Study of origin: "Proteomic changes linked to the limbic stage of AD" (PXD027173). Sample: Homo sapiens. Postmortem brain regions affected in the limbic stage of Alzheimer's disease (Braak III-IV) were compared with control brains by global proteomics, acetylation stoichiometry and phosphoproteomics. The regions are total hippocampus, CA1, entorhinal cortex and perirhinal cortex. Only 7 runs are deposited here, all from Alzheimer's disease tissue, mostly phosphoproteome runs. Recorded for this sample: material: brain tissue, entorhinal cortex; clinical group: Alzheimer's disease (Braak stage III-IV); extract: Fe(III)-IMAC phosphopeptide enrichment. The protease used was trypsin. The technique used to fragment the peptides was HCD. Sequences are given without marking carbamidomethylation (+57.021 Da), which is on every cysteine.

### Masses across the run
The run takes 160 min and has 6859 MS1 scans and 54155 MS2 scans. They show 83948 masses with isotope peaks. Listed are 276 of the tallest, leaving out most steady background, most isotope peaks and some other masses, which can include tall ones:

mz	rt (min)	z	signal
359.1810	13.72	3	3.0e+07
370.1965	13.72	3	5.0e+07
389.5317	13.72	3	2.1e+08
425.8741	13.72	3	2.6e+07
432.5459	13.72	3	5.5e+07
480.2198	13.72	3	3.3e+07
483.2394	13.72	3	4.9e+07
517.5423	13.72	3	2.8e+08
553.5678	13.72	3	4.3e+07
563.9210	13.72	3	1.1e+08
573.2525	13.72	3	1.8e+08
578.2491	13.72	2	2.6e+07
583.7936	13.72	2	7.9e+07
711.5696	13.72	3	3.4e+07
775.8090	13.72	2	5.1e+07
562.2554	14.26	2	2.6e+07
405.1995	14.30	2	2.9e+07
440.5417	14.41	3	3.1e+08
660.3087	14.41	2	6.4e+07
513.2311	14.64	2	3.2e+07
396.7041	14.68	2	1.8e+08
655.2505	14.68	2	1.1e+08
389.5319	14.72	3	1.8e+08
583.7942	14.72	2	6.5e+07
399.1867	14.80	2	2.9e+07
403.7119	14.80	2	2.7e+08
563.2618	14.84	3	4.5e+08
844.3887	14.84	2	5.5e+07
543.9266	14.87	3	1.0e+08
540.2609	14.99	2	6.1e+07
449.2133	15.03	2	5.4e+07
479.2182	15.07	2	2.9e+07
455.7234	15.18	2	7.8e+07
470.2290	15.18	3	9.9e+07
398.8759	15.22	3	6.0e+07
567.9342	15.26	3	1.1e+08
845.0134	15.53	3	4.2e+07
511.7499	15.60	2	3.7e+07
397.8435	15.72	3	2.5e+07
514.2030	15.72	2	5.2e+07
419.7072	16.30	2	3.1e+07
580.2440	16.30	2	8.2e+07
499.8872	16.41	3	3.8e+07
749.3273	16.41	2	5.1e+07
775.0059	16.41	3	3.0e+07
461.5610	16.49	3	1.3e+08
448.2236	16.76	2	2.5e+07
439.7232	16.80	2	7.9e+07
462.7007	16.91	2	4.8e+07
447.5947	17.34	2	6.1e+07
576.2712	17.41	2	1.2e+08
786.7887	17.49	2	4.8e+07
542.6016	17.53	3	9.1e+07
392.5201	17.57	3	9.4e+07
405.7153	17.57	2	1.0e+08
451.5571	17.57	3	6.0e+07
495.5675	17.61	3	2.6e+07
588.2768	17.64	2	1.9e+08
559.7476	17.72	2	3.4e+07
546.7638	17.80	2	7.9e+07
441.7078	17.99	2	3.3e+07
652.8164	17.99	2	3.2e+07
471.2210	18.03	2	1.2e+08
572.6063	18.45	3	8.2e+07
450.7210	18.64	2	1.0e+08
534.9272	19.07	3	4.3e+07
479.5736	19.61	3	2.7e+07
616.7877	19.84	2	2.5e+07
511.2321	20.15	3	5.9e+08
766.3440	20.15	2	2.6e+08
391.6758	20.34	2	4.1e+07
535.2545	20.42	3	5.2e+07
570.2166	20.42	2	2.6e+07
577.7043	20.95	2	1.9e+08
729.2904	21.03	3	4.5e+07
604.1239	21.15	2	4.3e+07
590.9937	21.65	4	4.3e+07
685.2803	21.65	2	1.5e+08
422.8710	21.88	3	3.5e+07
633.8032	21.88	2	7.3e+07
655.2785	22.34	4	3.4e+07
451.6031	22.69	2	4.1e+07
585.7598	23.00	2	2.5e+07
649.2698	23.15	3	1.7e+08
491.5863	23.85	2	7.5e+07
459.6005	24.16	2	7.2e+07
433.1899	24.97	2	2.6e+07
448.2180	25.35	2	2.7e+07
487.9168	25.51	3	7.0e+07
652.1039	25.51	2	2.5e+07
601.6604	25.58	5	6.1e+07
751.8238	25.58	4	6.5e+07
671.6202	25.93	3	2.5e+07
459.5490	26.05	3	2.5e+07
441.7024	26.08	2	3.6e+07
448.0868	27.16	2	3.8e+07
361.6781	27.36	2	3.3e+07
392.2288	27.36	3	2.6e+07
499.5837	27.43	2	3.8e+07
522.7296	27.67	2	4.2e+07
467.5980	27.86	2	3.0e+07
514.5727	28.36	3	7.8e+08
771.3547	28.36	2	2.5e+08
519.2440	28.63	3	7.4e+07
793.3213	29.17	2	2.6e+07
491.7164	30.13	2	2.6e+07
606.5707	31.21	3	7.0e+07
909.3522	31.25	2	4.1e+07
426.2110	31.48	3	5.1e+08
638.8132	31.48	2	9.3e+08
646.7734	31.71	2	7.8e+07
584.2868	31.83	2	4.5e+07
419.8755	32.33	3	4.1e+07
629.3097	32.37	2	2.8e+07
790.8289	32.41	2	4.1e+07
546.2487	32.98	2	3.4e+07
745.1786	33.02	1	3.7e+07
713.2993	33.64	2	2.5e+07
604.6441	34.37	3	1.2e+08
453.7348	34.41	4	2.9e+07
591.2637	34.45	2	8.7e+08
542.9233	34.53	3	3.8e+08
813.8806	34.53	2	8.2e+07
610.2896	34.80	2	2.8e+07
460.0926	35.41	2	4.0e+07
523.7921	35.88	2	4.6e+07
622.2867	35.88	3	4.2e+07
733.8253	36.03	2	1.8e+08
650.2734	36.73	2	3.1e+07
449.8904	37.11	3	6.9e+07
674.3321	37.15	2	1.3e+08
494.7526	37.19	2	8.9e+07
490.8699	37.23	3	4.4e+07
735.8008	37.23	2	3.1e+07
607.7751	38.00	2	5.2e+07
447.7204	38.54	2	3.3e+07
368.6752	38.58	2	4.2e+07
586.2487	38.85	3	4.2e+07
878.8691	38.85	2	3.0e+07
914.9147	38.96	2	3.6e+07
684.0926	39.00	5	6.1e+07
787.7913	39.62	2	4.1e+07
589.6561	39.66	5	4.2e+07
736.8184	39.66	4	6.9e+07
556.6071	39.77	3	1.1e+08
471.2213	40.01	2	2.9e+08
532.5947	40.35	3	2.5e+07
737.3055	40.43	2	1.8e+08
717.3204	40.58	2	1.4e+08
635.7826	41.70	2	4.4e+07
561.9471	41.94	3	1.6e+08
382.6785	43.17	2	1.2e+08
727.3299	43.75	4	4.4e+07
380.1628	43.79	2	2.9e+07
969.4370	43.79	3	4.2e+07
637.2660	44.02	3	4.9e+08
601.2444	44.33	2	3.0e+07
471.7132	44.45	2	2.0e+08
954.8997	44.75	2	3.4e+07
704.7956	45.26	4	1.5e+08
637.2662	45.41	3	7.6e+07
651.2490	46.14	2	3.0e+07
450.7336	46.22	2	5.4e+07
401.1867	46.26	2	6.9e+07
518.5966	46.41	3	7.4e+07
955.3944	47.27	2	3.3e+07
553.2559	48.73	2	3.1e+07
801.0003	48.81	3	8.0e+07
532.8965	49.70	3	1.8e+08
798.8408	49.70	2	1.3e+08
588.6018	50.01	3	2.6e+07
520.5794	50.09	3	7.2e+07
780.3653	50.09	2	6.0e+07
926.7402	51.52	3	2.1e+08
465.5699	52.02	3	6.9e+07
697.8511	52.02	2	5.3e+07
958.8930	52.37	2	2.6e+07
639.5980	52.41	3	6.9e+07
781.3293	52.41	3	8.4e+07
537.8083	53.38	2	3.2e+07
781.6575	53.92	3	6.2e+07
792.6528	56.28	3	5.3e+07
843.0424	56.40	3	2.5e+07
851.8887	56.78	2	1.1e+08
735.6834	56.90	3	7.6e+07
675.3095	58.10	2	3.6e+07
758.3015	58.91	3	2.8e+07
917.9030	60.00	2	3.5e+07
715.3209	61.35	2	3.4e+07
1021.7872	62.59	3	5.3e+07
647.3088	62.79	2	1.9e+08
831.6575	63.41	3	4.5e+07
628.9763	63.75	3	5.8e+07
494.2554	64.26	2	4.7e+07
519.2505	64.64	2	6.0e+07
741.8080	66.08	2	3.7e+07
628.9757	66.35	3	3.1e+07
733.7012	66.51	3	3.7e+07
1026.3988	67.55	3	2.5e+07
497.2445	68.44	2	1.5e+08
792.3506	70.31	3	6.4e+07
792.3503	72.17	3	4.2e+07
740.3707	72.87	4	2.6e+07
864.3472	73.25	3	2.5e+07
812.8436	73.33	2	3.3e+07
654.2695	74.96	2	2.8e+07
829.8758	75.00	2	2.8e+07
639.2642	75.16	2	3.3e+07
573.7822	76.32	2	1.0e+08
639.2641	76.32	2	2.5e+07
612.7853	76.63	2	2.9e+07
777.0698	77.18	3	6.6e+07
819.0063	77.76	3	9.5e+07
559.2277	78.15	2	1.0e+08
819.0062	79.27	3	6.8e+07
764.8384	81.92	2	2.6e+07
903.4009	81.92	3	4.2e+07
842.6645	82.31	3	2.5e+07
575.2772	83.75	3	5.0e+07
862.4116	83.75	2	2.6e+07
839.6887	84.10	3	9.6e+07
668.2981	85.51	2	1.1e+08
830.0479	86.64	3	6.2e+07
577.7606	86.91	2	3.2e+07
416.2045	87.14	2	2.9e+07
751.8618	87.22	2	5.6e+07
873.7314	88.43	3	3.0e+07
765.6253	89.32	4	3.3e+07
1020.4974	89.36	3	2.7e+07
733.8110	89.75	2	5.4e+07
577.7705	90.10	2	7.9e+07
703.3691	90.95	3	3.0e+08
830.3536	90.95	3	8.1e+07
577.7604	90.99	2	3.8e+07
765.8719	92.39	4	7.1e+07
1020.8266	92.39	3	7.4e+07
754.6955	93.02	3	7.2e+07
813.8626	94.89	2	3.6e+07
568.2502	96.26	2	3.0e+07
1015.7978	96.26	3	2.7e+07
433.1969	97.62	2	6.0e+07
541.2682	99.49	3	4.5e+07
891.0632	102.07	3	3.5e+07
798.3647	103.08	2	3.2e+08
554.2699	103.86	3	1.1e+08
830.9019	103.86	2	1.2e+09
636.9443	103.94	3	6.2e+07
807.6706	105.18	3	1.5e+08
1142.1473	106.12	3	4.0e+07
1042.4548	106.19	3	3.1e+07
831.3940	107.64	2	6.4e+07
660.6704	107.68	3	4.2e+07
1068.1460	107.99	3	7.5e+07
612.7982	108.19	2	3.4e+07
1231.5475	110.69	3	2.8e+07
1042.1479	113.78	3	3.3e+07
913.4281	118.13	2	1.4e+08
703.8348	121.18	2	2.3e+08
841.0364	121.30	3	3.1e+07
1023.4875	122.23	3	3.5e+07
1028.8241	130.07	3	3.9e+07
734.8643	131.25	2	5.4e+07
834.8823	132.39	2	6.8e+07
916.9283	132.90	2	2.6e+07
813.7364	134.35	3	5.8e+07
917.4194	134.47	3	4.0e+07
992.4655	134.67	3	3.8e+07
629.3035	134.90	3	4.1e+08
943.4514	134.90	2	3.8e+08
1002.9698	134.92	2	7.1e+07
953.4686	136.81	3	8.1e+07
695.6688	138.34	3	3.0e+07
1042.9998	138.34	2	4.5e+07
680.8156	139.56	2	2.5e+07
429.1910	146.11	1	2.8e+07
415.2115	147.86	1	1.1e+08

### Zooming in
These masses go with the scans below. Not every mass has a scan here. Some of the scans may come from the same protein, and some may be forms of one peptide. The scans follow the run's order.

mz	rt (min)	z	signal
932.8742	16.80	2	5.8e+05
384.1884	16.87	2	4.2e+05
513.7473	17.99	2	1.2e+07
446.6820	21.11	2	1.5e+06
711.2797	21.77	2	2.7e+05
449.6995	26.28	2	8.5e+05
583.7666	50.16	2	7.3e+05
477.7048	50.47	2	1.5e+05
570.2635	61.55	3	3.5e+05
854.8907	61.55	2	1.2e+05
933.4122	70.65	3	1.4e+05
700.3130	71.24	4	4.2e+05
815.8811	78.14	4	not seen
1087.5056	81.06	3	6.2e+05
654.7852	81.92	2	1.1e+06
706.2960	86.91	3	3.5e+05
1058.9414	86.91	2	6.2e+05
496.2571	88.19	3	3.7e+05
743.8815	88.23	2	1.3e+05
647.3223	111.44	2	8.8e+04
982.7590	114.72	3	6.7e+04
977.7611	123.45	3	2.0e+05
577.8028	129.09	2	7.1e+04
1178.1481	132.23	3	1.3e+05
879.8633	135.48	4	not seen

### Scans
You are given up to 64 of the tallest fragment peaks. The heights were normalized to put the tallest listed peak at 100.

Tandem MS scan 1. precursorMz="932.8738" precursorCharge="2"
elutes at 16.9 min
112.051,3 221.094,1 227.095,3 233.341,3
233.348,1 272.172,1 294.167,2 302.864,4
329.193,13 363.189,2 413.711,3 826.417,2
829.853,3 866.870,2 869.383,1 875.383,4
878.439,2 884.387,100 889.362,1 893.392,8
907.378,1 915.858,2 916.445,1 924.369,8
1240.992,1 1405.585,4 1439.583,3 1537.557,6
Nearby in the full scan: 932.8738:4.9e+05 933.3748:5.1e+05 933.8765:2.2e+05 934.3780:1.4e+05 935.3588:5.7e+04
Annotation:
mz,ion
272.172,y2
294.167,b2
329.193,y3
363.189,b3-H3PO4
889.362,y9-NH3
924.369,precursor-NH3 2+
Potential peptides:
* HRS[+79.9663]PSGAGEGASCSDGPR [low, 45%]
From: G protein-regulated inducer of neurite outgrowth 1 (GPRIN1, Q7Z2K8), if the peptide is right

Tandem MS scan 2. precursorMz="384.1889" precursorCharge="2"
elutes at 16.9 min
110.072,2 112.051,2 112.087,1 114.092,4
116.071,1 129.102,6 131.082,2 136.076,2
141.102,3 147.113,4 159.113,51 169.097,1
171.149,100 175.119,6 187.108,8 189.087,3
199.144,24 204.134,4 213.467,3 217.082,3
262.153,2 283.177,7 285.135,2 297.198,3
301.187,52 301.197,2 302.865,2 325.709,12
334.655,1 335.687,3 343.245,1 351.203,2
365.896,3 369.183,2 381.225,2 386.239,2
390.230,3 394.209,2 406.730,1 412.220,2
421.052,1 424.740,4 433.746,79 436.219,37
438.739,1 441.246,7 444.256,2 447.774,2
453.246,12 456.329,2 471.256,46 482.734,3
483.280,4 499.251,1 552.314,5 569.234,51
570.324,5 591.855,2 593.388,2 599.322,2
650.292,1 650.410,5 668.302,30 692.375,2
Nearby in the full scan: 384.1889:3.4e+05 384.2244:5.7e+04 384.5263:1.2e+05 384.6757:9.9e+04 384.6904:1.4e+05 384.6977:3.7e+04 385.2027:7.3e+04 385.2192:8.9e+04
Annotation:
mz,ion
129.102,y1-H2O
147.113,y1
171.149,a2
187.108,y2-NH3
199.144,b2
204.134,y2
283.177,y3-H2O
301.187,y3
334.655,y6 2+
471.256,y5-H3PO4
569.234,y5
570.324,y6-H3PO4
650.292,y6-H2O
668.302,y6
Potential peptides:
* VVS[+79.9663]TPGK [low, 55%]
* VVST[+79.9663]PGK [low, 40%]
Positional isomers that this scan does not fully resolve.
From: G protein-regulated inducer of neurite outgrowth 1 (GPRIN1, Q7Z2K8)

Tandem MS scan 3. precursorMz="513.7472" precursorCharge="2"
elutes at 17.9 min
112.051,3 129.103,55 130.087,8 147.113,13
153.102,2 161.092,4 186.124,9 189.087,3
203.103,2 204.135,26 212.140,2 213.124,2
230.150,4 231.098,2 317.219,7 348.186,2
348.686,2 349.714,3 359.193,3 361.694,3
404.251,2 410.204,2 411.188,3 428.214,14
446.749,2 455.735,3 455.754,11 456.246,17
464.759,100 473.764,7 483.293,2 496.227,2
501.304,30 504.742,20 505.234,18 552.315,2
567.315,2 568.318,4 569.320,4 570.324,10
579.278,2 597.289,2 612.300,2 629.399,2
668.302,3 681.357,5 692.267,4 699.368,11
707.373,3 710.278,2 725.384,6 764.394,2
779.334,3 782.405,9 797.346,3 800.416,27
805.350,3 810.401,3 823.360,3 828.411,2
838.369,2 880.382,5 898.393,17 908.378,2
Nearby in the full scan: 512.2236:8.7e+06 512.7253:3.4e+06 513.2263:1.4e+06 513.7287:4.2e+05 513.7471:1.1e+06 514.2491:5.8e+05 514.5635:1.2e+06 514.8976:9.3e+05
Annotation:
mz,ion
129.103,y1-H2O
130.087,y1-NH3
147.113,y1
186.124,y2-H2O
203.103,internal-TE-CO
204.135,y2
212.140,b2-H2O
213.124,b2-NH3
230.150,b2
231.098,internal-TE
317.219,y3
359.193,b3
404.251,y4
428.214,b4-H3PO4
464.759,precursor-H3PO4 2+
483.293,y5-H2O
501.304,y5
504.742,precursor-H2O 2+
505.234,precursor-NH3 2+
570.324,y6-H3PO4
612.300,b6-H3PO4
668.302,y6
692.267,b6-H2O
699.368,y7-H3PO4
710.278,b6
725.384,b7-H3PO4
779.334,y7-H2O
782.405,b8-H3PO4
797.346,y7
800.416,y8-H3PO4
805.350,b7-H2O
823.360,b7
880.382,b8
898.393,y8
Potential peptides:
* KTES[+79.9663]PSLGK [very high, 99%]
From: G protein-regulated inducer of neurite outgrowth 1 (GPRIN1, Q7Z2K8)

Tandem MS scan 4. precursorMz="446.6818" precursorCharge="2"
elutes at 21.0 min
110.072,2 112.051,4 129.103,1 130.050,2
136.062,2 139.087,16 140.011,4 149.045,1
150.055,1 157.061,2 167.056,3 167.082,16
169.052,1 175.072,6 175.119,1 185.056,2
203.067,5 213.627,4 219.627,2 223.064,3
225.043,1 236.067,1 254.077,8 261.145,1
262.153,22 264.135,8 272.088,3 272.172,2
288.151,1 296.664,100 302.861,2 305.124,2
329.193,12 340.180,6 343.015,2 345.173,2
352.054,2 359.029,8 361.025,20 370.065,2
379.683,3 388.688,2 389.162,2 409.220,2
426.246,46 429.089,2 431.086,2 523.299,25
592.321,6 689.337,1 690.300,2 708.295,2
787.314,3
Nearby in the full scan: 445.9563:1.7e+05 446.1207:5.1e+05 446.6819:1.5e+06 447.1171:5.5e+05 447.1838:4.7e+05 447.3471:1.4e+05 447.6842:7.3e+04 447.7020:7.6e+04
Annotation:
mz,ion
175.072,a2
175.119,y1
185.056,b2-H2O
203.067,b2
213.627,y4 2+
262.153,y5 2+
272.088,b3-H3PO4
272.172,y2
296.664,y6-H3PO4 2+
329.193,y3
340.180,y7-H3PO4 2+
352.054,b3-H2O
370.065,b3
409.220,y4-NH3
426.246,y4
523.299,y5
592.321,y6-H3PO4
690.300,y6
Potential peptides:
* DSS[+79.9663]PPGPR [very high, 99%]
From: G protein-regulated inducer of neurite outgrowth 1 (GPRIN1, Q7Z2K8)

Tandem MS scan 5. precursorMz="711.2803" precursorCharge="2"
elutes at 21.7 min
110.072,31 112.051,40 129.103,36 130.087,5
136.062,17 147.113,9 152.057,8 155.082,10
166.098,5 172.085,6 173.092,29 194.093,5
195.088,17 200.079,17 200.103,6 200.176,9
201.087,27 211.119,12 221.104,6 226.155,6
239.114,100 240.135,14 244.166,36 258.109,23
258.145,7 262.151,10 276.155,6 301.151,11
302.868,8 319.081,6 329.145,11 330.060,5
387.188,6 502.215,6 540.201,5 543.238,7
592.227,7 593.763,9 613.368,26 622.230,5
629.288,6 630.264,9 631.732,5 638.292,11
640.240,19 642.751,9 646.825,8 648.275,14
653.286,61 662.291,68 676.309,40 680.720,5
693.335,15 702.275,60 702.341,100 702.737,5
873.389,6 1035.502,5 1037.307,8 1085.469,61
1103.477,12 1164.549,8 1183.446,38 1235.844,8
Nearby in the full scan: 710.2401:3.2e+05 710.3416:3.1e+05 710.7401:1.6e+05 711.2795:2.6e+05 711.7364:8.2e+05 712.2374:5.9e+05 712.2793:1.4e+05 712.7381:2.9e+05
Annotation:
mz,ion
110.072,imm H
155.082,internal-PG
211.119,a2
221.104,b2-H2O
239.114,b2
262.151,y2
543.238,y10-H3PO4 2+
592.227,y10 2+
593.763,y11-H3PO4 2+
642.751,y11 2+
648.275,b6-H3PO4
662.291,precursor-H3PO4 2+
676.309,y6
702.275,precursor-H2O 2+
873.389,y8-H3PO4
1085.469,y10-H3PO4
1183.446,y10
Potential peptides:
* HTPDQS[+79.9663]PGMESR [high, 90%]
From: G protein-regulated inducer of neurite outgrowth 1 (GPRIN1, Q7Z2K8)

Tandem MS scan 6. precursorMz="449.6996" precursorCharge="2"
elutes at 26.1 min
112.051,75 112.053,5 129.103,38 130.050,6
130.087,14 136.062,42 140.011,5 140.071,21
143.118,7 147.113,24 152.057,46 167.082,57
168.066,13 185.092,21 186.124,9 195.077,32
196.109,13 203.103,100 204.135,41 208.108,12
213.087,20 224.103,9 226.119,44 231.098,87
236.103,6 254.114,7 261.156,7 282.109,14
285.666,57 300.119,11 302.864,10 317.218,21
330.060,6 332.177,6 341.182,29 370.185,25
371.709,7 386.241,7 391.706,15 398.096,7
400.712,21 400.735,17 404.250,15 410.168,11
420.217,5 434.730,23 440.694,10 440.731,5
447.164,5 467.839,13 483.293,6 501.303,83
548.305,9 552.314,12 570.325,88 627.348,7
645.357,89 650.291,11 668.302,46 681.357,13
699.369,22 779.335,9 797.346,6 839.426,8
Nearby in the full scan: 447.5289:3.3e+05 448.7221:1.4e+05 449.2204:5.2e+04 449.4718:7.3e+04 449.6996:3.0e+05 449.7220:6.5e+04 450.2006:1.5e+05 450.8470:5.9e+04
Against scan 3, this peptide measures about 128.10 Da lighter. Recurring here: scan 3's y1, y2, y3, y4, y5, y6 and y7. Moved by the same mass: scan 3's b3 to 231.098 (b2 here).
Annotation:
mz,ion
129.103,y1-H2O
130.087,y1-NH3
147.113,y1
167.082,internal-PS-H2O
185.092,internal-PS
186.124,y2-H2O
203.103,a2
204.135,y2
213.087,b2-H2O
231.098,b2
285.666,y6-H3PO4 2+
300.119,b3-H3PO4
317.218,y3
386.241,y4-H2O
398.096,b3
400.712,precursor-H3PO4 2+
404.250,y4
440.694,precursor-H2O 2+
483.293,y5-H2O
501.303,y5
570.325,y6-H3PO4
650.291,y6-H2O
668.302,y6
699.369,y7-H3PO4
779.335,y7-H2O
797.346,y7
Potential peptides:
* TES[+79.9663]PSLGK [very high, 99%]
From: G protein-regulated inducer of neurite outgrowth 1 (GPRIN1, Q7Z2K8)

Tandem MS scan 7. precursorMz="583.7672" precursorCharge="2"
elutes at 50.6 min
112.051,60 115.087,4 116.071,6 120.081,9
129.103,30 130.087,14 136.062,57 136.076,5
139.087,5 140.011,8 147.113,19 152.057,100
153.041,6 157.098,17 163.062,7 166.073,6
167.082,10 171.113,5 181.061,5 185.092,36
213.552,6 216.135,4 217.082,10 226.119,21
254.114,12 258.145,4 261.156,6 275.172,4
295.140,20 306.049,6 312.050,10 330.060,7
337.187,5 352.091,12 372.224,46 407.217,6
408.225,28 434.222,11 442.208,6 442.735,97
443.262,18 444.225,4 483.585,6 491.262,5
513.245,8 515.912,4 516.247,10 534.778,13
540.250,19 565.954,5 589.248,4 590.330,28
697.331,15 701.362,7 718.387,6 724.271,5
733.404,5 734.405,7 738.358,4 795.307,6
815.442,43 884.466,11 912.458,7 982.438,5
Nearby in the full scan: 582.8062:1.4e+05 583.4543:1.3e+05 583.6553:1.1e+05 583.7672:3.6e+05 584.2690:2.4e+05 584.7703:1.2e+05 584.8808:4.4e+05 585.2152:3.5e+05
Annotation:
mz,ion
120.081,imm F
129.103,y1-H2O
130.087,y1-NH3
147.113,y1
157.098,a2
167.082,b2-H2O
185.092,b2
226.119,internal-PQ
254.114,b3-H3PO4
258.145,y2-NH3
275.172,y2
352.091,b3
372.224,y3
408.225,y7 2+
442.735,y8-H3PO4 2+
443.262,y4
444.225,internal-PQFA
491.262,y9-H3PO4 2+
534.778,precursor-H3PO4 2+
540.250,y9 2+
590.330,y5
697.331,b7-H3PO4
701.362,y6-NH3
718.387,y6
724.271,b6
795.307,b7
815.442,y7
884.466,y8-H3PO4
982.438,y8
Potential peptides:
* SPS[+79.9663]PQFAPQK [very high, 99%]
From: Protein Shroom2 (SHROOM2, Q13796)

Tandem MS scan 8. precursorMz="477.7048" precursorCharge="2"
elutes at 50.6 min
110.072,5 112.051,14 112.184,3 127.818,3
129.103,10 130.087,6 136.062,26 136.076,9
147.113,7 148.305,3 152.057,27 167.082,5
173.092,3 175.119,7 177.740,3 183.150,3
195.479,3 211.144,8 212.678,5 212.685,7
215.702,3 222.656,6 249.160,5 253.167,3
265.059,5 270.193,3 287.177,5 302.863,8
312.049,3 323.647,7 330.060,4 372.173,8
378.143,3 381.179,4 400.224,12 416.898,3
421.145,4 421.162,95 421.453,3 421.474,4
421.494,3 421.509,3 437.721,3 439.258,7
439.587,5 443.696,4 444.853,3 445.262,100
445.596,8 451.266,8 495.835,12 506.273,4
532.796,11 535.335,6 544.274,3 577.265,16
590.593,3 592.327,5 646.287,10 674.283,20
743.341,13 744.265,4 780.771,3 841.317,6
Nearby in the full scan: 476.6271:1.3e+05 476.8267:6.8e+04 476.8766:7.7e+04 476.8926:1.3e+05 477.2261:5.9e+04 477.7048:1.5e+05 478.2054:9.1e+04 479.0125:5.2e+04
Annotation:
mz,ion
129.103,y1-H2O
130.087,y1-NH3
147.113,y1
183.150,a2
211.144,b2
323.647,y6-H3PO4 2+
372.173,y7-H3PO4 2+
378.143,b3
421.162,y7 2+
577.265,y5
646.287,y6-H3PO4
743.341,y7-H3PO4
744.265,y6
841.317,y7
Potential peptides:
* LPS[+79.9663]PSMDK [very high, 99%]
From: E3 ubiquitin-protein ligase TRIM36 (TRIM36, Q9NQ86)

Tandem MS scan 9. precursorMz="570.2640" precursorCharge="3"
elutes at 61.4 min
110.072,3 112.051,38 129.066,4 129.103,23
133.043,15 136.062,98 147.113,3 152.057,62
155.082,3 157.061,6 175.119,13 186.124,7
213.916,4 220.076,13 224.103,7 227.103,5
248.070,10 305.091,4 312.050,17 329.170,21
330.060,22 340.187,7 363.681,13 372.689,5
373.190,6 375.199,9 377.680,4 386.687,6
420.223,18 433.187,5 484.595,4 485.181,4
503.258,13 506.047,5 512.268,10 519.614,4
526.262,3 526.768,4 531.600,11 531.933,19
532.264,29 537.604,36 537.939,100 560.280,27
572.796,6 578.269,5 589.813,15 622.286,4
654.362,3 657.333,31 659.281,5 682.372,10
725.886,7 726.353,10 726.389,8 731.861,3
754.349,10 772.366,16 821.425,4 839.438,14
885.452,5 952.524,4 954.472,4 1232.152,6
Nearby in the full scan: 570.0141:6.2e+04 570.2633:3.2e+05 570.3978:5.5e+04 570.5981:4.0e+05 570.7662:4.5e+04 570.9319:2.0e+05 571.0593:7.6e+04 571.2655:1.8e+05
Annotation:
mz,ion
133.043,a1
175.119,y1
220.076,a2
248.070,b2
305.091,b3
329.170,y6 2+
340.187,internal-PEL
363.681,y7-H3PO4 2+
375.199,y3
377.680,b7-H2O 2+
386.687,b7 2+
420.223,y8-H3PO4 2+
433.187,b4
503.258,y4
526.262,b10-H3PO4 2+
526.768,b10-H3PO4 2+ isotope
537.604,precursor-H3PO4 3+
560.280,y5
589.813,y11-H3PO4 2+
657.333,y6
659.281,b6
682.372,y13-H3PO4 2+
725.886,y14-H3PO4 2+
726.353,y7-H3PO4
726.389,y14-H3PO4 2+ isotope
754.349,b7-H2O
772.366,b7
839.438,y8-H3PO4
885.452,b8
952.524,y9-H3PO4
954.472,b9-H3PO4
Potential peptides:
* CSGKPELLS[+79.9663]PGQAER [very high, 99%]
From: G protein-regulated inducer of neurite outgrowth 1 (GPRIN1, Q7Z2K8)

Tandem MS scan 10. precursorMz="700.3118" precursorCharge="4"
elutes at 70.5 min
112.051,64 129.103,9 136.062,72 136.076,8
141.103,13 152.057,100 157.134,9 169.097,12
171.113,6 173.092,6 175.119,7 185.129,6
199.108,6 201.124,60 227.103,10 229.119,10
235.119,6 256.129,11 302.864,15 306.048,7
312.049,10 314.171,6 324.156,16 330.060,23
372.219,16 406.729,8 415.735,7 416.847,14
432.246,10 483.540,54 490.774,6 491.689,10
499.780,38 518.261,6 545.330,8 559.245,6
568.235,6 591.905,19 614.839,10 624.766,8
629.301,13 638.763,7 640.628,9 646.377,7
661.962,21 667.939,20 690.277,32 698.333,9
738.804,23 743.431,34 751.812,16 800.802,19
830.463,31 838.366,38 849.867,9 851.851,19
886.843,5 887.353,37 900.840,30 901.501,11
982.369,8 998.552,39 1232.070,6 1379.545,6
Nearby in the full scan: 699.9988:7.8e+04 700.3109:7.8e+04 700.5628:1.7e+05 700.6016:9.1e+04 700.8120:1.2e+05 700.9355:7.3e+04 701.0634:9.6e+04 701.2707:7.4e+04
Annotation:
mz,ion
129.103,y1-H2O
173.092,a2
256.129,internal-PAS
324.156,internal-PPE
372.219,y7 2+
406.729,y8-H2O 2+
415.735,y8 2+
432.246,y4
490.774,y10-H2O 2+
499.780,y10 2+
545.330,y5
646.377,y6
690.277,b13-H3PO4 2+
738.804,b14-H3PO4 2+
743.431,y7
830.463,y8
851.851,b16-H3PO4 2+
900.840,b16 2+
901.501,y9
998.552,y10
1379.545,b13-H3PO4
Potential peptides:
* AEPHSEDDSRDAS[+79.9663]PPEPASPTIGLDK [low, 55%]
* AEPHS[+79.9663]EDDSRDASPPEPASPTIGLDK [very low, 20%]
* AEPHSEDDS[+79.9663]RDASPPEPASPTIGLDK [very low, 15%]
Positional isomers that this scan does not fully resolve.
From: Sterile alpha motif domain-containing protein 14 (SAMD14, Q8IZD0)

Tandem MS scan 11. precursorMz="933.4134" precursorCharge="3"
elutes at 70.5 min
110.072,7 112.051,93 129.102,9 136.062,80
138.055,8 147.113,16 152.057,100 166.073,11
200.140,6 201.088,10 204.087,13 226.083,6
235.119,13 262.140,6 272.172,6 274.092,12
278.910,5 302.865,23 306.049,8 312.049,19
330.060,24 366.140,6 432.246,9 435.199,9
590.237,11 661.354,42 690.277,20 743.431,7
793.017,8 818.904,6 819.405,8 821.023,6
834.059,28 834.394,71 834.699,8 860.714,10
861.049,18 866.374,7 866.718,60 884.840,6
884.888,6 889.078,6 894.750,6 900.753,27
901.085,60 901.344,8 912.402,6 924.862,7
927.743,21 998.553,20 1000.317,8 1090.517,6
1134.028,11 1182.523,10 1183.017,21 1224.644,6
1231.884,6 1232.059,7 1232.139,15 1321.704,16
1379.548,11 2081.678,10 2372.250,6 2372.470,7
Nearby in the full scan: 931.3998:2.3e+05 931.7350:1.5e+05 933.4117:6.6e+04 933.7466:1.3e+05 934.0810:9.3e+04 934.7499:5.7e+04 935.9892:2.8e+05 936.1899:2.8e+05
Annotation:
mz,ion
110.072,imm H
129.102,y1-H2O
147.113,y1
201.088,b2
262.140,y2
432.246,y4
435.199,b4
661.354,y13 2+
690.277,b13-H3PO4 2+
743.431,y7
866.718,y24 3+
900.753,precursor-H3PO4 3+
901.085,precursor-H3PO4 3+ isotope
927.743,precursor-NH3 3+
998.553,y10
1182.523,y22 2+
1183.017,y22 2+ isotope
1224.644,y12
1321.704,y13
1379.548,b13-H3PO4
Potential peptides:
* AEPHSEDDSRDAS[+79.9663]PPEPASPTIGLDK [moderate, 65%]
* AEPHS[+79.9663]EDDSRDASPPEPASPTIGLDK [very low, 20%]
* AEPHSEDDS[+79.9663]RDASPPEPASPTIGLDK [very low, 5%]
Positional isomers that this scan does not fully resolve.
From: Sterile alpha motif domain-containing protein 14 (SAMD14, Q8IZD0)

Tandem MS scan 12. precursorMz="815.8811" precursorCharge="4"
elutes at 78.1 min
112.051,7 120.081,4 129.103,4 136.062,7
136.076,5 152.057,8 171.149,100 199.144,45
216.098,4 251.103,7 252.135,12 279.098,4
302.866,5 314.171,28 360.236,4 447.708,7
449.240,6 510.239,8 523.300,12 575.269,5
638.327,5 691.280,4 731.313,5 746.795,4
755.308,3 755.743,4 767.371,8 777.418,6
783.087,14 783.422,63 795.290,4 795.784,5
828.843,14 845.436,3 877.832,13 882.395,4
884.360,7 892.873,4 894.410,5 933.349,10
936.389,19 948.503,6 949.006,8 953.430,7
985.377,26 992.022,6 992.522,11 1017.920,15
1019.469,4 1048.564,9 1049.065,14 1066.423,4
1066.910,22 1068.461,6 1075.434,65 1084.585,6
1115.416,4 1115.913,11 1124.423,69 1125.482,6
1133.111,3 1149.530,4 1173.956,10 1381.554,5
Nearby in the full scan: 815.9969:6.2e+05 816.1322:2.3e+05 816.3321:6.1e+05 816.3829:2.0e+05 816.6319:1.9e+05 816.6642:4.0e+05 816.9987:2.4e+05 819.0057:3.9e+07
Annotation:
mz,ion
447.708,y8 2+
575.269,y11 2+
894.410,y8
1149.530,y11
Potential peptides:
* KASVVDPSTESSPAPQEGSEQPASPAS[+79.9663]PLSSR [low, 45%]
* KASVVDPSTESSPAPQEGSEQPASPASPLSS[+79.9663]R [very low, 5%]
Positional isomers that this scan does not fully resolve.
From: TBC1 domain family member 9B (TBC1D9B, Q66K14), if the peptide is right

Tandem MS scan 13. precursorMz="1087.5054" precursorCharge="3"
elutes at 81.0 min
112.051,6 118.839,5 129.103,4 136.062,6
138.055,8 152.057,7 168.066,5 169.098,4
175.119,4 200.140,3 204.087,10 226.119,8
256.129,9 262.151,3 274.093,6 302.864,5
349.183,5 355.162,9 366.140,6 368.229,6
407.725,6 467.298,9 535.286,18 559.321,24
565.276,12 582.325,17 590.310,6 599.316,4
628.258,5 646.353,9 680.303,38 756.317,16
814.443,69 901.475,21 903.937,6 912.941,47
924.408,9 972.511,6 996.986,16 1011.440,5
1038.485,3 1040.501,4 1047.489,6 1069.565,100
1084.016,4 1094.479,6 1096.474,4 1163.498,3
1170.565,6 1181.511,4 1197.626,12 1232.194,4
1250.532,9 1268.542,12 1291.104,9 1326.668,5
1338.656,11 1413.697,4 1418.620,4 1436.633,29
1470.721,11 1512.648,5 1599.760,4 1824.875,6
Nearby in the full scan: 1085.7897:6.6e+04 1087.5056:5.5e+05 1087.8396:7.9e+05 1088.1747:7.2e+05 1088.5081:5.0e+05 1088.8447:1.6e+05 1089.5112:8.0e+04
Annotation:
mz,ion
169.098,internal-PA
175.119,y1
200.140,b2
226.119,internal-PQ
256.129,internal-SPA
262.151,y2
349.183,y3
355.162,internal-PQE
368.229,b4-H3PO4
407.725,y8 2+
467.298,b5-H3PO4
535.286,y11 2+
559.321,y5
565.276,b5
582.325,b6-H3PO4
590.310,y12-H2O 2+
599.316,y12 2+
628.258,internal-PQEGSE
646.353,y6
680.303,b6
814.443,y8
901.475,y9
903.937,y18-H2O 2+
912.941,y18 2+
924.408,b18 2+
972.511,y10
996.986,y20 2+
1040.501,y21 2+
1047.489,b21-H3PO4 2+
1069.565,y11
1084.016,y22 2+
1094.479,b10
1096.474,b21 2+
1163.498,b11-H2O
1170.565,b12-H3PO4
1181.511,b11
1197.626,y12
1250.532,b12-H2O
1268.542,b12
1291.104,y26 2+
1326.668,y13
1338.656,b14-H3PO4
1413.697,y14
1418.620,b14-H2O
1436.633,b14
1470.721,y15
1599.760,y16
1824.875,y18
Potential peptides:
* KAS[+79.9663]VVDPSTESSPAPQEGSEQPASPASPLSSR [very high, 99%]
From: TBC1 domain family member 9B (TBC1D9B, Q66K14)

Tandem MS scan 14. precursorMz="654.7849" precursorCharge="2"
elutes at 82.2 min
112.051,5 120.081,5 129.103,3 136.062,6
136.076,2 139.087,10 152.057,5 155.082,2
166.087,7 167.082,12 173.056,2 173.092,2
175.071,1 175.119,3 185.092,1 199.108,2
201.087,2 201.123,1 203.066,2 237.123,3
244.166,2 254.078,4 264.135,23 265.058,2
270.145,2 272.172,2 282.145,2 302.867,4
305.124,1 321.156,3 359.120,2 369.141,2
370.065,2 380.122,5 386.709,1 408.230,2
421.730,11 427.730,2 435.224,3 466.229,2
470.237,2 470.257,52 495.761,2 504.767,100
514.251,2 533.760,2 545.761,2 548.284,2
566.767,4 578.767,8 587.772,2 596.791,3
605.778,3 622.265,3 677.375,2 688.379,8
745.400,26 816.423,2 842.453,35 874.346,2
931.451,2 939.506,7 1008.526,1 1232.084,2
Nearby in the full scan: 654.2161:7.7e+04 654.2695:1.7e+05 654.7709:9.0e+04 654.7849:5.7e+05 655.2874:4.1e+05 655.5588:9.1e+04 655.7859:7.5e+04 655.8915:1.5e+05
Against scan 4, this peptide measures about 416.21 Da heavier. Shared peaks include that scan's b2 and b3. Shifted by that mass, divided by the ion's charge: scan 4's y2 to 688.379 (y6 here), y3 to 745.400 (y7 here), y4 to 842.453 (y8 here), y4 2+ to 421.730 (y8 2+ here), y5 to 939.506 (y9 here).
Annotation:
mz,ion
120.081,imm F
155.082,internal-PG
166.087,y1
173.092,internal-TA
175.071,a2
199.108,internal-PT
203.066,b2
237.123,y2
265.058,internal-S[+79.9663]P
270.145,internal-PTA
369.141,b4-H3PO4
370.065,b3
421.730,y8 2+
435.224,y4
470.257,y9 2+
504.767,y10-H3PO4 2+
548.284,y11-H3PO4 2+
688.379,y6
745.400,y7
842.453,y8
874.346,b8
939.506,y9
1008.526,y10-H3PO4
Potential peptides:
* DSS[+79.9663]PPGPRPTAF [very high, 99%]
From: G protein-regulated inducer of neurite outgrowth 1 (GPRIN1, Q7Z2K8)

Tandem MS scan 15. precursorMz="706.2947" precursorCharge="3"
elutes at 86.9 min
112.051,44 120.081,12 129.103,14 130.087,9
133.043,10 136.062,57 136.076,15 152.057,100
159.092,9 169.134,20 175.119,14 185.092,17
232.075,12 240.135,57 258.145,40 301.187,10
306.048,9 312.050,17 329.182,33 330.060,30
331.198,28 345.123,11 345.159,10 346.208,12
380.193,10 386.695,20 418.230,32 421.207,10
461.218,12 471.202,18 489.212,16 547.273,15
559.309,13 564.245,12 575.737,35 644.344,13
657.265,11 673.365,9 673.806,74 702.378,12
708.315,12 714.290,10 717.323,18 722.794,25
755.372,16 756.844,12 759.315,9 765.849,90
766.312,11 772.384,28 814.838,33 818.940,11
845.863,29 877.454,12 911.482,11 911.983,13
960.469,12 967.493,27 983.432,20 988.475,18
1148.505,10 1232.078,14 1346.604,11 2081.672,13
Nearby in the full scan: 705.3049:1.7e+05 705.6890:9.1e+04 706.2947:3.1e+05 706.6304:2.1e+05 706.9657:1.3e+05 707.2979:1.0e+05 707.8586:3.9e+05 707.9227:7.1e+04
Annotation:
mz,ion
120.081,imm F
129.103,y1-H2O
130.087,y1-NH3
133.043,imm C(cam)
185.092,internal-PS
232.075,internal-AC
240.135,b3-H2O
258.145,b3
301.187,a4
329.182,b4
331.198,y3
345.123,internal-CPS
345.159,internal-LAC
386.695,y7 2+
418.230,y4
421.207,y8-H3PO4 2+
461.218,a5
471.202,b5-H2O
489.212,b5
547.273,y5
673.806,y12-H3PO4 2+
717.323,y13-H3PO4 2+
722.794,y12 2+
765.849,y14-H3PO4 2+
766.312,y13 2+
772.384,y7
814.838,y14 2+
845.863,y15-H3PO4 2+
988.475,y9-H3PO4
1148.505,y10-H3PO4
1346.604,y12-H3PO4
Potential peptides:
* GSLACPSPTCFS[+79.9663]PQESPSK [very high, 99%]
From: G protein-regulated inducer of neurite outgrowth 1 (GPRIN1, Q7Z2K8)

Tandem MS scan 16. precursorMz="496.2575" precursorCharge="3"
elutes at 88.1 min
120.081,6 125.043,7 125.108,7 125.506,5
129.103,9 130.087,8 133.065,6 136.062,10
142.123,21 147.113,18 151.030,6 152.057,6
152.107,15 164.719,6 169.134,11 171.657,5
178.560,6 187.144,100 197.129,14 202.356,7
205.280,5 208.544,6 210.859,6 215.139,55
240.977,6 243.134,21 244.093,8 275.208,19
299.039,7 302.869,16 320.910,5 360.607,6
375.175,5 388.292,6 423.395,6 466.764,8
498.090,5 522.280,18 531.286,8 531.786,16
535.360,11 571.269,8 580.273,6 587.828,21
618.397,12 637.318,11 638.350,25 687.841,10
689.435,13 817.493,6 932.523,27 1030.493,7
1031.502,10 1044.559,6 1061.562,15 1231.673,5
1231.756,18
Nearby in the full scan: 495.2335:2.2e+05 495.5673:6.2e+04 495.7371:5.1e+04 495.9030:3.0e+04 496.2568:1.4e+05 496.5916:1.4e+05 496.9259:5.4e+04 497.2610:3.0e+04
Annotation:
mz,ion
120.081,imm F
129.103,y1-H2O
130.087,y1-NH3
147.113,y1
187.144,a2
197.129,b2-H2O
215.139,b2
243.134,internal-LE
244.093,internal-DQ
275.208,y2
388.292,y3
466.764,y8-H3PO4 2+
531.286,y9-H3PO4 2+
535.360,y4
571.269,y9-H2O 2+
580.273,y9 2+
587.828,y10-H3PO4 2+
618.397,y5-H3PO4
638.350,y11-H3PO4 2+
689.435,y6-H3PO4
817.493,y7-H3PO4
932.523,y8-H3PO4
1030.493,y8
1061.562,y9-H3PO4
Potential peptides:
* LTLEDQAT[+79.9663]FIKK [very high, 99%]
From: Dystroglycan 1 (DAG1, Q14118)

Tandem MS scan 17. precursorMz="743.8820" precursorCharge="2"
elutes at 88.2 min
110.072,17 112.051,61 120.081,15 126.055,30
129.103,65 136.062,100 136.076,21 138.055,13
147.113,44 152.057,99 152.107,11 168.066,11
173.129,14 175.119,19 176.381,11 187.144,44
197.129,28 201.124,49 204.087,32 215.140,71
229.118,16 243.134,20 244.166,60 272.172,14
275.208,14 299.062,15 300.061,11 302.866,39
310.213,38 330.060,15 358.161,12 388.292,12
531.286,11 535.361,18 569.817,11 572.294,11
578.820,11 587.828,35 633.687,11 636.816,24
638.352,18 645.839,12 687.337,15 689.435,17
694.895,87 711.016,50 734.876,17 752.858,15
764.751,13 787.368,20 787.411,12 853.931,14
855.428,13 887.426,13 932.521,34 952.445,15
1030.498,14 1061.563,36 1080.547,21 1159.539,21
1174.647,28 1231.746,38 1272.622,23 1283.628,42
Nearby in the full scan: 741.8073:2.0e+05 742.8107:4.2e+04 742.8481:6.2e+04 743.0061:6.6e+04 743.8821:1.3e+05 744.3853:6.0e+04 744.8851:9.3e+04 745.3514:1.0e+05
The same neutral mass as scan 16, at another charge and at about the same time. The peaks in common include scan 16's b2, y1, y2, y3, y4 and y8.
Annotation:
mz,ion
120.081,imm F
129.103,y1-H2O
147.113,y1
187.144,a2
197.129,b2-H2O
215.140,b2
275.208,y2
310.213,b3-H2O
358.161,internal-LED
388.292,y3
531.286,y9-H3PO4 2+
535.361,y4
572.294,b5
587.828,y10-H3PO4 2+
636.816,y10 2+
638.352,y11-H3PO4 2+
687.337,y11 2+
689.435,y6-H3PO4
694.895,precursor-H3PO4 2+
734.876,precursor-H2O 2+
787.411,y6
932.521,y8-H3PO4
1030.498,y8
1061.563,y9-H3PO4
1159.539,y9
1174.647,y10-H3PO4
1272.622,y10
Potential peptides:
* LTLEDQAT[+79.9663]FIKK [very high, 99%]
From: Dystroglycan 1 (DAG1, Q14118)

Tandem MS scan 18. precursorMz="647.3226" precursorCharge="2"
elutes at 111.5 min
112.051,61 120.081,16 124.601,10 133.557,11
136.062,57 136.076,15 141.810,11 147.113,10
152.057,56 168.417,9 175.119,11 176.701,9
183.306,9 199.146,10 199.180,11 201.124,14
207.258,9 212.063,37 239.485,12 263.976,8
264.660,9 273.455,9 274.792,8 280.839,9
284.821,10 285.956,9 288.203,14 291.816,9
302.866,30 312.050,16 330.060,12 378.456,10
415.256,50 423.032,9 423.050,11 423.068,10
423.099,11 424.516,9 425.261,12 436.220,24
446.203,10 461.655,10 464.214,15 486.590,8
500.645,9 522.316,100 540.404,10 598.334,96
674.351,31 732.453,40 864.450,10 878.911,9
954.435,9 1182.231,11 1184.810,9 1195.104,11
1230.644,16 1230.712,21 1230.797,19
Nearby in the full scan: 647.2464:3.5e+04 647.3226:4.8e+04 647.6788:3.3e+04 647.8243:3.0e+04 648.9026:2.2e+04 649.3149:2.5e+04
Annotation:
mz,ion
175.119,y1
288.203,y2
415.256,y7 2+
425.261,y3
464.214,b5-H3PO4
522.316,y4
598.334,precursor-H3PO4 2+
674.351,b7-H3PO4
732.453,y6
Potential peptides:
* [-17.0265]-QSVS[+79.9663]PPIPHLR [high, 90%]
* [-17.0265]-QS[+79.9663]VSPPIPHLR [very low, 5%]
Positional isomers that this scan does not fully resolve.
From: TBC1 domain family member 9B (TBC1D9B, Q66K14)

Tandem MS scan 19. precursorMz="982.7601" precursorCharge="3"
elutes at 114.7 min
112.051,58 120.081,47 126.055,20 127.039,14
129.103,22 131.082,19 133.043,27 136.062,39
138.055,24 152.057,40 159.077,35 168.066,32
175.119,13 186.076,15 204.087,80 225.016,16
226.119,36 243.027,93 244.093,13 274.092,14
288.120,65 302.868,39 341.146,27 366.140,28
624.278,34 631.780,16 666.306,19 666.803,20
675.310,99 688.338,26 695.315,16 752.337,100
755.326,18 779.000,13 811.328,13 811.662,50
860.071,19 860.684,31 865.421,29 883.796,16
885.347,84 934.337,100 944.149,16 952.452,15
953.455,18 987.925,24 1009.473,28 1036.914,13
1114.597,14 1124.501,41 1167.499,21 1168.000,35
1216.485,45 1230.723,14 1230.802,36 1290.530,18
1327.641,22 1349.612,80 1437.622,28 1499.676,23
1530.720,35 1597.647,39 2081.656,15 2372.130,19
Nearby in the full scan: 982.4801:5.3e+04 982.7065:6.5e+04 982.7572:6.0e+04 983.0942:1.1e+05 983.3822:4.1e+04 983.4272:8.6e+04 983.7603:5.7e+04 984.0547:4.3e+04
Annotation:
mz,ion
120.081,imm F
133.043,imm C(cam)
175.119,y1
341.146,internal-PQD
624.278,y6
666.306,y14-H2O 2+
666.803,y14-NH3 2+
675.310,y14 2+
688.338,y8-CH4SO
695.315,y7
752.337,y8
755.326,y15 2+
865.421,y9
952.452,y10
953.455,y10 isotope
1009.473,y11
1124.501,y12
1349.612,y14
1437.622,b13
1499.676,b14-H3PO4
1597.647,b14
Potential peptides:
* DSS[+79.9663]PPGPRPTAFFCPQDGSLGAGSSAM[+15.9949]R [low, 55%]
* DS[+79.9663]SPPGPRPTAFFCPQDGSLGAGSSAM[+15.9949]R [very low, 25%]
* DSSPPGPRPT[+79.9663]AFFCPQDGSLGAGSSAM[+15.9949]R [very low, 5%]
Positional isomers that this scan does not fully resolve.
From: G protein-regulated inducer of neurite outgrowth 1 (GPRIN1, Q7Z2K8)

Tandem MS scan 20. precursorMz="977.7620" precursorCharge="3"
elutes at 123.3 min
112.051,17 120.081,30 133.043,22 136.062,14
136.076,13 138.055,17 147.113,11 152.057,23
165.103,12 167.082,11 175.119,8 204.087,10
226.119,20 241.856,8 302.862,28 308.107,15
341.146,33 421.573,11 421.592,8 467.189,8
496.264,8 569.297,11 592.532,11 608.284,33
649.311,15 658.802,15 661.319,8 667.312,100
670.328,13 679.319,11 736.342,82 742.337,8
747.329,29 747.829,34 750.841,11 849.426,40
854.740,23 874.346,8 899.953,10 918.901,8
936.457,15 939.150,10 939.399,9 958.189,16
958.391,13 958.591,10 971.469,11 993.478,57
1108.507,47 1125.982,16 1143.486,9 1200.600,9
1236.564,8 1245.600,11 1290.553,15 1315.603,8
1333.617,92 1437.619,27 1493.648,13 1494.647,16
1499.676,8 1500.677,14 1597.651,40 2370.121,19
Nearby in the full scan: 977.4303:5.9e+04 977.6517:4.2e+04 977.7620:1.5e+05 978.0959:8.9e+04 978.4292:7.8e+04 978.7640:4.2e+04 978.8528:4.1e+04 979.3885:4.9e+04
Annotation:
mz,ion
120.081,imm F
133.043,imm C(cam)
175.119,y1
226.119,internal-PQ
308.107,internal-FC
341.146,internal-PQD
608.284,y6
658.802,y14-NH3 2+
667.312,y14 2+
670.328,b13-H3PO4 2+
679.319,y7
736.342,y8
747.329,y15 2+
747.829,y15 2+ isotope
849.426,y9
874.346,b8
936.457,y10
993.478,y11
1108.507,y12
1143.486,b11
1236.564,y13
1290.553,b12
1315.603,y14-H2O
1333.617,y14
1437.619,b13
1493.648,y15
1494.647,y15 isotope
1499.676,b14-H3PO4
1500.677,b14-H3PO4 isotope
1597.651,b14
Potential peptides:
* DSS[+79.9663]PPGPRPTAFFCPQDGSLGAGSSAMR at M+1 [low, 50%]
* DS[+79.9663]SPPGPRPTAFFCPQDGSLGAGSSAMR at M+1 [low, 50%]
Positional isomers that this scan does not fully resolve.
From: G protein-regulated inducer of neurite outgrowth 1 (GPRIN1, Q7Z2K8)

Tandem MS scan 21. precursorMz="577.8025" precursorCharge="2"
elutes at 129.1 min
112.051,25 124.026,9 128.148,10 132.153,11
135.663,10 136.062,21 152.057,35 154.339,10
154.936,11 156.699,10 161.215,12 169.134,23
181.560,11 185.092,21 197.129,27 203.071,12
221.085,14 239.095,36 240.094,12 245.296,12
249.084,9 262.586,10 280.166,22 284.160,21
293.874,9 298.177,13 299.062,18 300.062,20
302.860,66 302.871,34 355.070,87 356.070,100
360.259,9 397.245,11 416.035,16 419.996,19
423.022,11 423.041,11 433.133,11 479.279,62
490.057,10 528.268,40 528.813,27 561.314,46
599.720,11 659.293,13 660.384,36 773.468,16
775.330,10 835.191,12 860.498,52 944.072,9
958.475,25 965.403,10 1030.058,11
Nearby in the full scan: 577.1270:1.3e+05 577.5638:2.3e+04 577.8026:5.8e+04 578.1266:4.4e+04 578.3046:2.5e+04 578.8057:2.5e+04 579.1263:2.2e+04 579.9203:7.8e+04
Annotation:
mz,ion
169.134,a2
197.129,b2
280.166,internal-PSL-H2O
284.160,b3
298.177,internal-PSL
397.245,b4
479.279,y9-H3PO4 2+
528.268,y9 2+
528.813,precursor-H3PO4 2+
561.314,y5-H3PO4
659.293,y5
660.384,y6-H3PO4
773.468,y7-H3PO4
860.498,y8-H3PO4
958.475,y8
Potential peptides:
* VPSLVGS[+79.9663]FIR [very high, 99%]
From: Glutathione S-transferase omega-1 (GSTO1, P78417)

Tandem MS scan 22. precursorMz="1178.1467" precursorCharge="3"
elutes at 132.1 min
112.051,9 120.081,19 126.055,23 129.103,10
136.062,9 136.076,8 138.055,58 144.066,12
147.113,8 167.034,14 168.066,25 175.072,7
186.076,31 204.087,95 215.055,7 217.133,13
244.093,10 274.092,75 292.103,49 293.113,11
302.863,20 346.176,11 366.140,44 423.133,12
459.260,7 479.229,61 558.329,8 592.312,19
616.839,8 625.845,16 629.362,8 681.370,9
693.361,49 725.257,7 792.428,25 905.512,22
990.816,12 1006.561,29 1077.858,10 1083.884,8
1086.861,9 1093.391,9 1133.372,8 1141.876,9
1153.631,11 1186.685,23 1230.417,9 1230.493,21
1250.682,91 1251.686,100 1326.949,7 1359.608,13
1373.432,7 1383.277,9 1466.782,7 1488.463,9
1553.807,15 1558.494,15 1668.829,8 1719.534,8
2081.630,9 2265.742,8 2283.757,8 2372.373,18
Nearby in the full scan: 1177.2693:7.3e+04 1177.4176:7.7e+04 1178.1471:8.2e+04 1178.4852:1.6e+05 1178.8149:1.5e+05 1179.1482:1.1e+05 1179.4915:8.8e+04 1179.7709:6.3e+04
Annotation:
mz,ion
120.081,imm F
129.103,y1-H2O
136.076,imm Y
147.113,y1
293.113,b2
346.176,internal-PFT
423.133,internal-CFD
459.260,internal-PFTL
479.229,y4
558.329,internal-PFTLV
592.312,y5
616.839,y11-H2O 2+
625.845,y11 2+
629.362,y6-CH4SO
693.361,y6
792.428,y7
905.512,y8
990.816,b17 2+
1006.561,y9
1077.858,b19 2+
1133.372,b20-NH3 2+
1141.876,b20 2+
1153.631,y10
1186.685,y11-CH4SO
1250.682,y11
1251.686,y11 isotope
1558.494,b14
Potential peptides:
* YEQDS[+79.9663]GHDSGSEDACFDSSQPFTLVTIGM[+15.9949]QK [low, 40%]
* YEQDSGHDS[+79.9663]GSEDACFDSSQPFTLVTIGM[+15.9949]QK [very low, 30%]
* YEQDSGHDSGS[+79.9663]EDACFDSSQPFTLVTIGM[+15.9949]QK [very low, 20%]
Positional isomers that this scan does not fully resolve.
From: E3 ubiquitin-protein ligase TRIM36 (TRIM36, Q9NQ86)

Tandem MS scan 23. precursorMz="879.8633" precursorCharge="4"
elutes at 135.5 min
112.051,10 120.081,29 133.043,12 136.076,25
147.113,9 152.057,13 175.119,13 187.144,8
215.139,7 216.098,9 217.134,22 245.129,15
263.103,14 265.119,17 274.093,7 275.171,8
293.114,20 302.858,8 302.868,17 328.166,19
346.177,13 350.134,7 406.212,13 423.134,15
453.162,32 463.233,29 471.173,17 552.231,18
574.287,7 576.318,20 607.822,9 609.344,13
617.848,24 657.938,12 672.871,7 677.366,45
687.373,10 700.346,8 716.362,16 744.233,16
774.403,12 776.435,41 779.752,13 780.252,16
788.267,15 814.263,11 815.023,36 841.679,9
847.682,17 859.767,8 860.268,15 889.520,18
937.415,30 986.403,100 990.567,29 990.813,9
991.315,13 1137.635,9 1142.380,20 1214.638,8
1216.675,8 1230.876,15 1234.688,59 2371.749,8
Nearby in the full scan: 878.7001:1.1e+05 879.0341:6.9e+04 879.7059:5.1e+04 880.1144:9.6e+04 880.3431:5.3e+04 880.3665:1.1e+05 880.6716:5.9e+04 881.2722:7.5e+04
Annotation:
mz,ion
120.081,imm F
133.043,imm C(cam)
136.076,imm Y
147.113,y1
187.144,internal-TL-CO
215.139,internal-TL
216.098,internal-SQ
217.134,internal-PF-CO
245.129,internal-PF
263.103,internal-FD
265.119,a2
275.171,y2
293.114,b2
328.166,internal-PFT-H2O
346.177,internal-PFT
350.134,internal-FDS
406.212,y3
423.134,internal-CFD
463.233,y4
576.318,y5
617.848,y11 2+
672.871,y12-H2O 2+
677.366,y6
744.233,b13 2+
776.435,y7
779.752,b14 2+
780.252,b14 2+ isotope
859.767,b15 2+
860.268,b15 2+ isotope
889.520,y8
990.567,y9
990.813,b17 2+
991.315,b17 2+ isotope
1137.635,y10
1216.675,y11-H2O
1234.688,y11
Potential peptides:
* YEQDS[+79.9663]GHDSGSEDACFDSSQPFTLVTIGMQK [very low, 35%]
* YEQDSGHDS[+79.9663]GSEDACFDSSQPFTLVTIGMQK [very low, 35%]
* YEQDSGHDSGS[+79.9663]EDACFDSSQPFTLVTIGMQK [very low, 25%]
Positional isomers that this scan does not fully resolve.
From: E3 ubiquitin-protein ligase TRIM36 (TRIM36, Q9NQ86)

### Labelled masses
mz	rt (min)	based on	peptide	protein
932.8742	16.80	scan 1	HRS[+79.9663]PSGAGEGASCSDGPR (only a guess)	GPRIN1, if the peptide is right
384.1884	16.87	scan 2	VVS[+79.9663]TPGK (site uncertain)	GPRIN1
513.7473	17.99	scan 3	KTES[+79.9663]PSLGK	GPRIN1
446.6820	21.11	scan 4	DSS[+79.9663]PPGPR	GPRIN1
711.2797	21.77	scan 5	HTPDQS[+79.9663]PGMESR	GPRIN1
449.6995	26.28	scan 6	TES[+79.9663]PSLGK	GPRIN1
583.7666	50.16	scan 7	SPS[+79.9663]PQFAPQK	SHROOM2
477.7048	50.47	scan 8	LPS[+79.9663]PSMDK	TRIM36
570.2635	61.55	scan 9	CSGKPELLS[+79.9663]PGQAER	GPRIN1
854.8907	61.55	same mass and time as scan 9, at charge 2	CSGKPELLS[+79.9663]PGQAER	GPRIN1
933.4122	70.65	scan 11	AEPHSEDDSRDAS[+79.9663]PPEPASPTIGLDK (site uncertain)	SAMD14
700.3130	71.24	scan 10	AEPHSEDDSRDAS[+79.9663]PPEPASPTIGLDK (site uncertain)	SAMD14
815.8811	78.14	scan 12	KASVVDPSTESSPAPQEGSEQPASPAS[+79.9663]PLSSR (only a guess)	TBC1D9B, if the peptide is right
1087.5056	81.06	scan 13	KAS[+79.9663]VVDPSTESSPAPQEGSEQPASPASPLSSR	TBC1D9B
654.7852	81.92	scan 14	DSS[+79.9663]PPGPRPTAF	GPRIN1
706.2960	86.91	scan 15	GSLACPSPTCFS[+79.9663]PQESPSK	GPRIN1
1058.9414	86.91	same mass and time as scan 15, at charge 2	GSLACPSPTCFS[+79.9663]PQESPSK	GPRIN1
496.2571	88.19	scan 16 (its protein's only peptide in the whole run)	LTLEDQAT[+79.9663]FIKK	DAG1 (rests on one peptide)
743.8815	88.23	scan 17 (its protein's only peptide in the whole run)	LTLEDQAT[+79.9663]FIKK	DAG1 (rests on one peptide)
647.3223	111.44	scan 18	[-17.0265]-QSVS[+79.9663]PPIPHLR (site uncertain)	TBC1D9B
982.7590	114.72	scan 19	DSS[+79.9663]PPGPRPTAFFCPQDGSLGAGSSAM[+15.9949]R (site uncertain)	GPRIN1
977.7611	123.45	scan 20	DSS[+79.9663]PPGPRPTAFFCPQDGSLGAGSSAMR at M+1 (site uncertain)	GPRIN1
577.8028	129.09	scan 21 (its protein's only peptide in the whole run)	VPSLVGS[+79.9663]FIR	GSTO1 (rests on one peptide)
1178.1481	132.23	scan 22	YEQDS[+79.9663]GHDSGSEDACFDSSQPFTLVTIGM[+15.9949]QK (site uncertain)	TRIM36
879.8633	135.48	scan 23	YEQDS[+79.9663]GHDSGSEDACFDSSQPFTLVTIGMQK (site uncertain)	TRIM36

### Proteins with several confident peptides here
- Scans 2, 3, 4, 5, 6, 9, 14, 15, 19 and 20: 9 peptides of G protein-regulated inducer of neurite outgrowth 1 (GPRIN1, Q7Z2K8). These scans cover residues 16-43, 59-70, 89-107, 428-442, 575-581 and 701-709 of its 1008 residues. Scan 1 may belong here too.
- Scans 8, 22 and 23: 2 peptides of E3 ubiquitin-protein ligase TRIM36 (TRIM36, Q9NQ86). These scans cover residues 85-92 and 612-642 of its 728 residues.
- Scans 13 and 18: 2 peptides of TBC1 domain family member 9B (TBC1D9B, Q66K14). These scans cover residues 409-440 and 738-748 of its 1250 residues. Scan 12 may belong here too.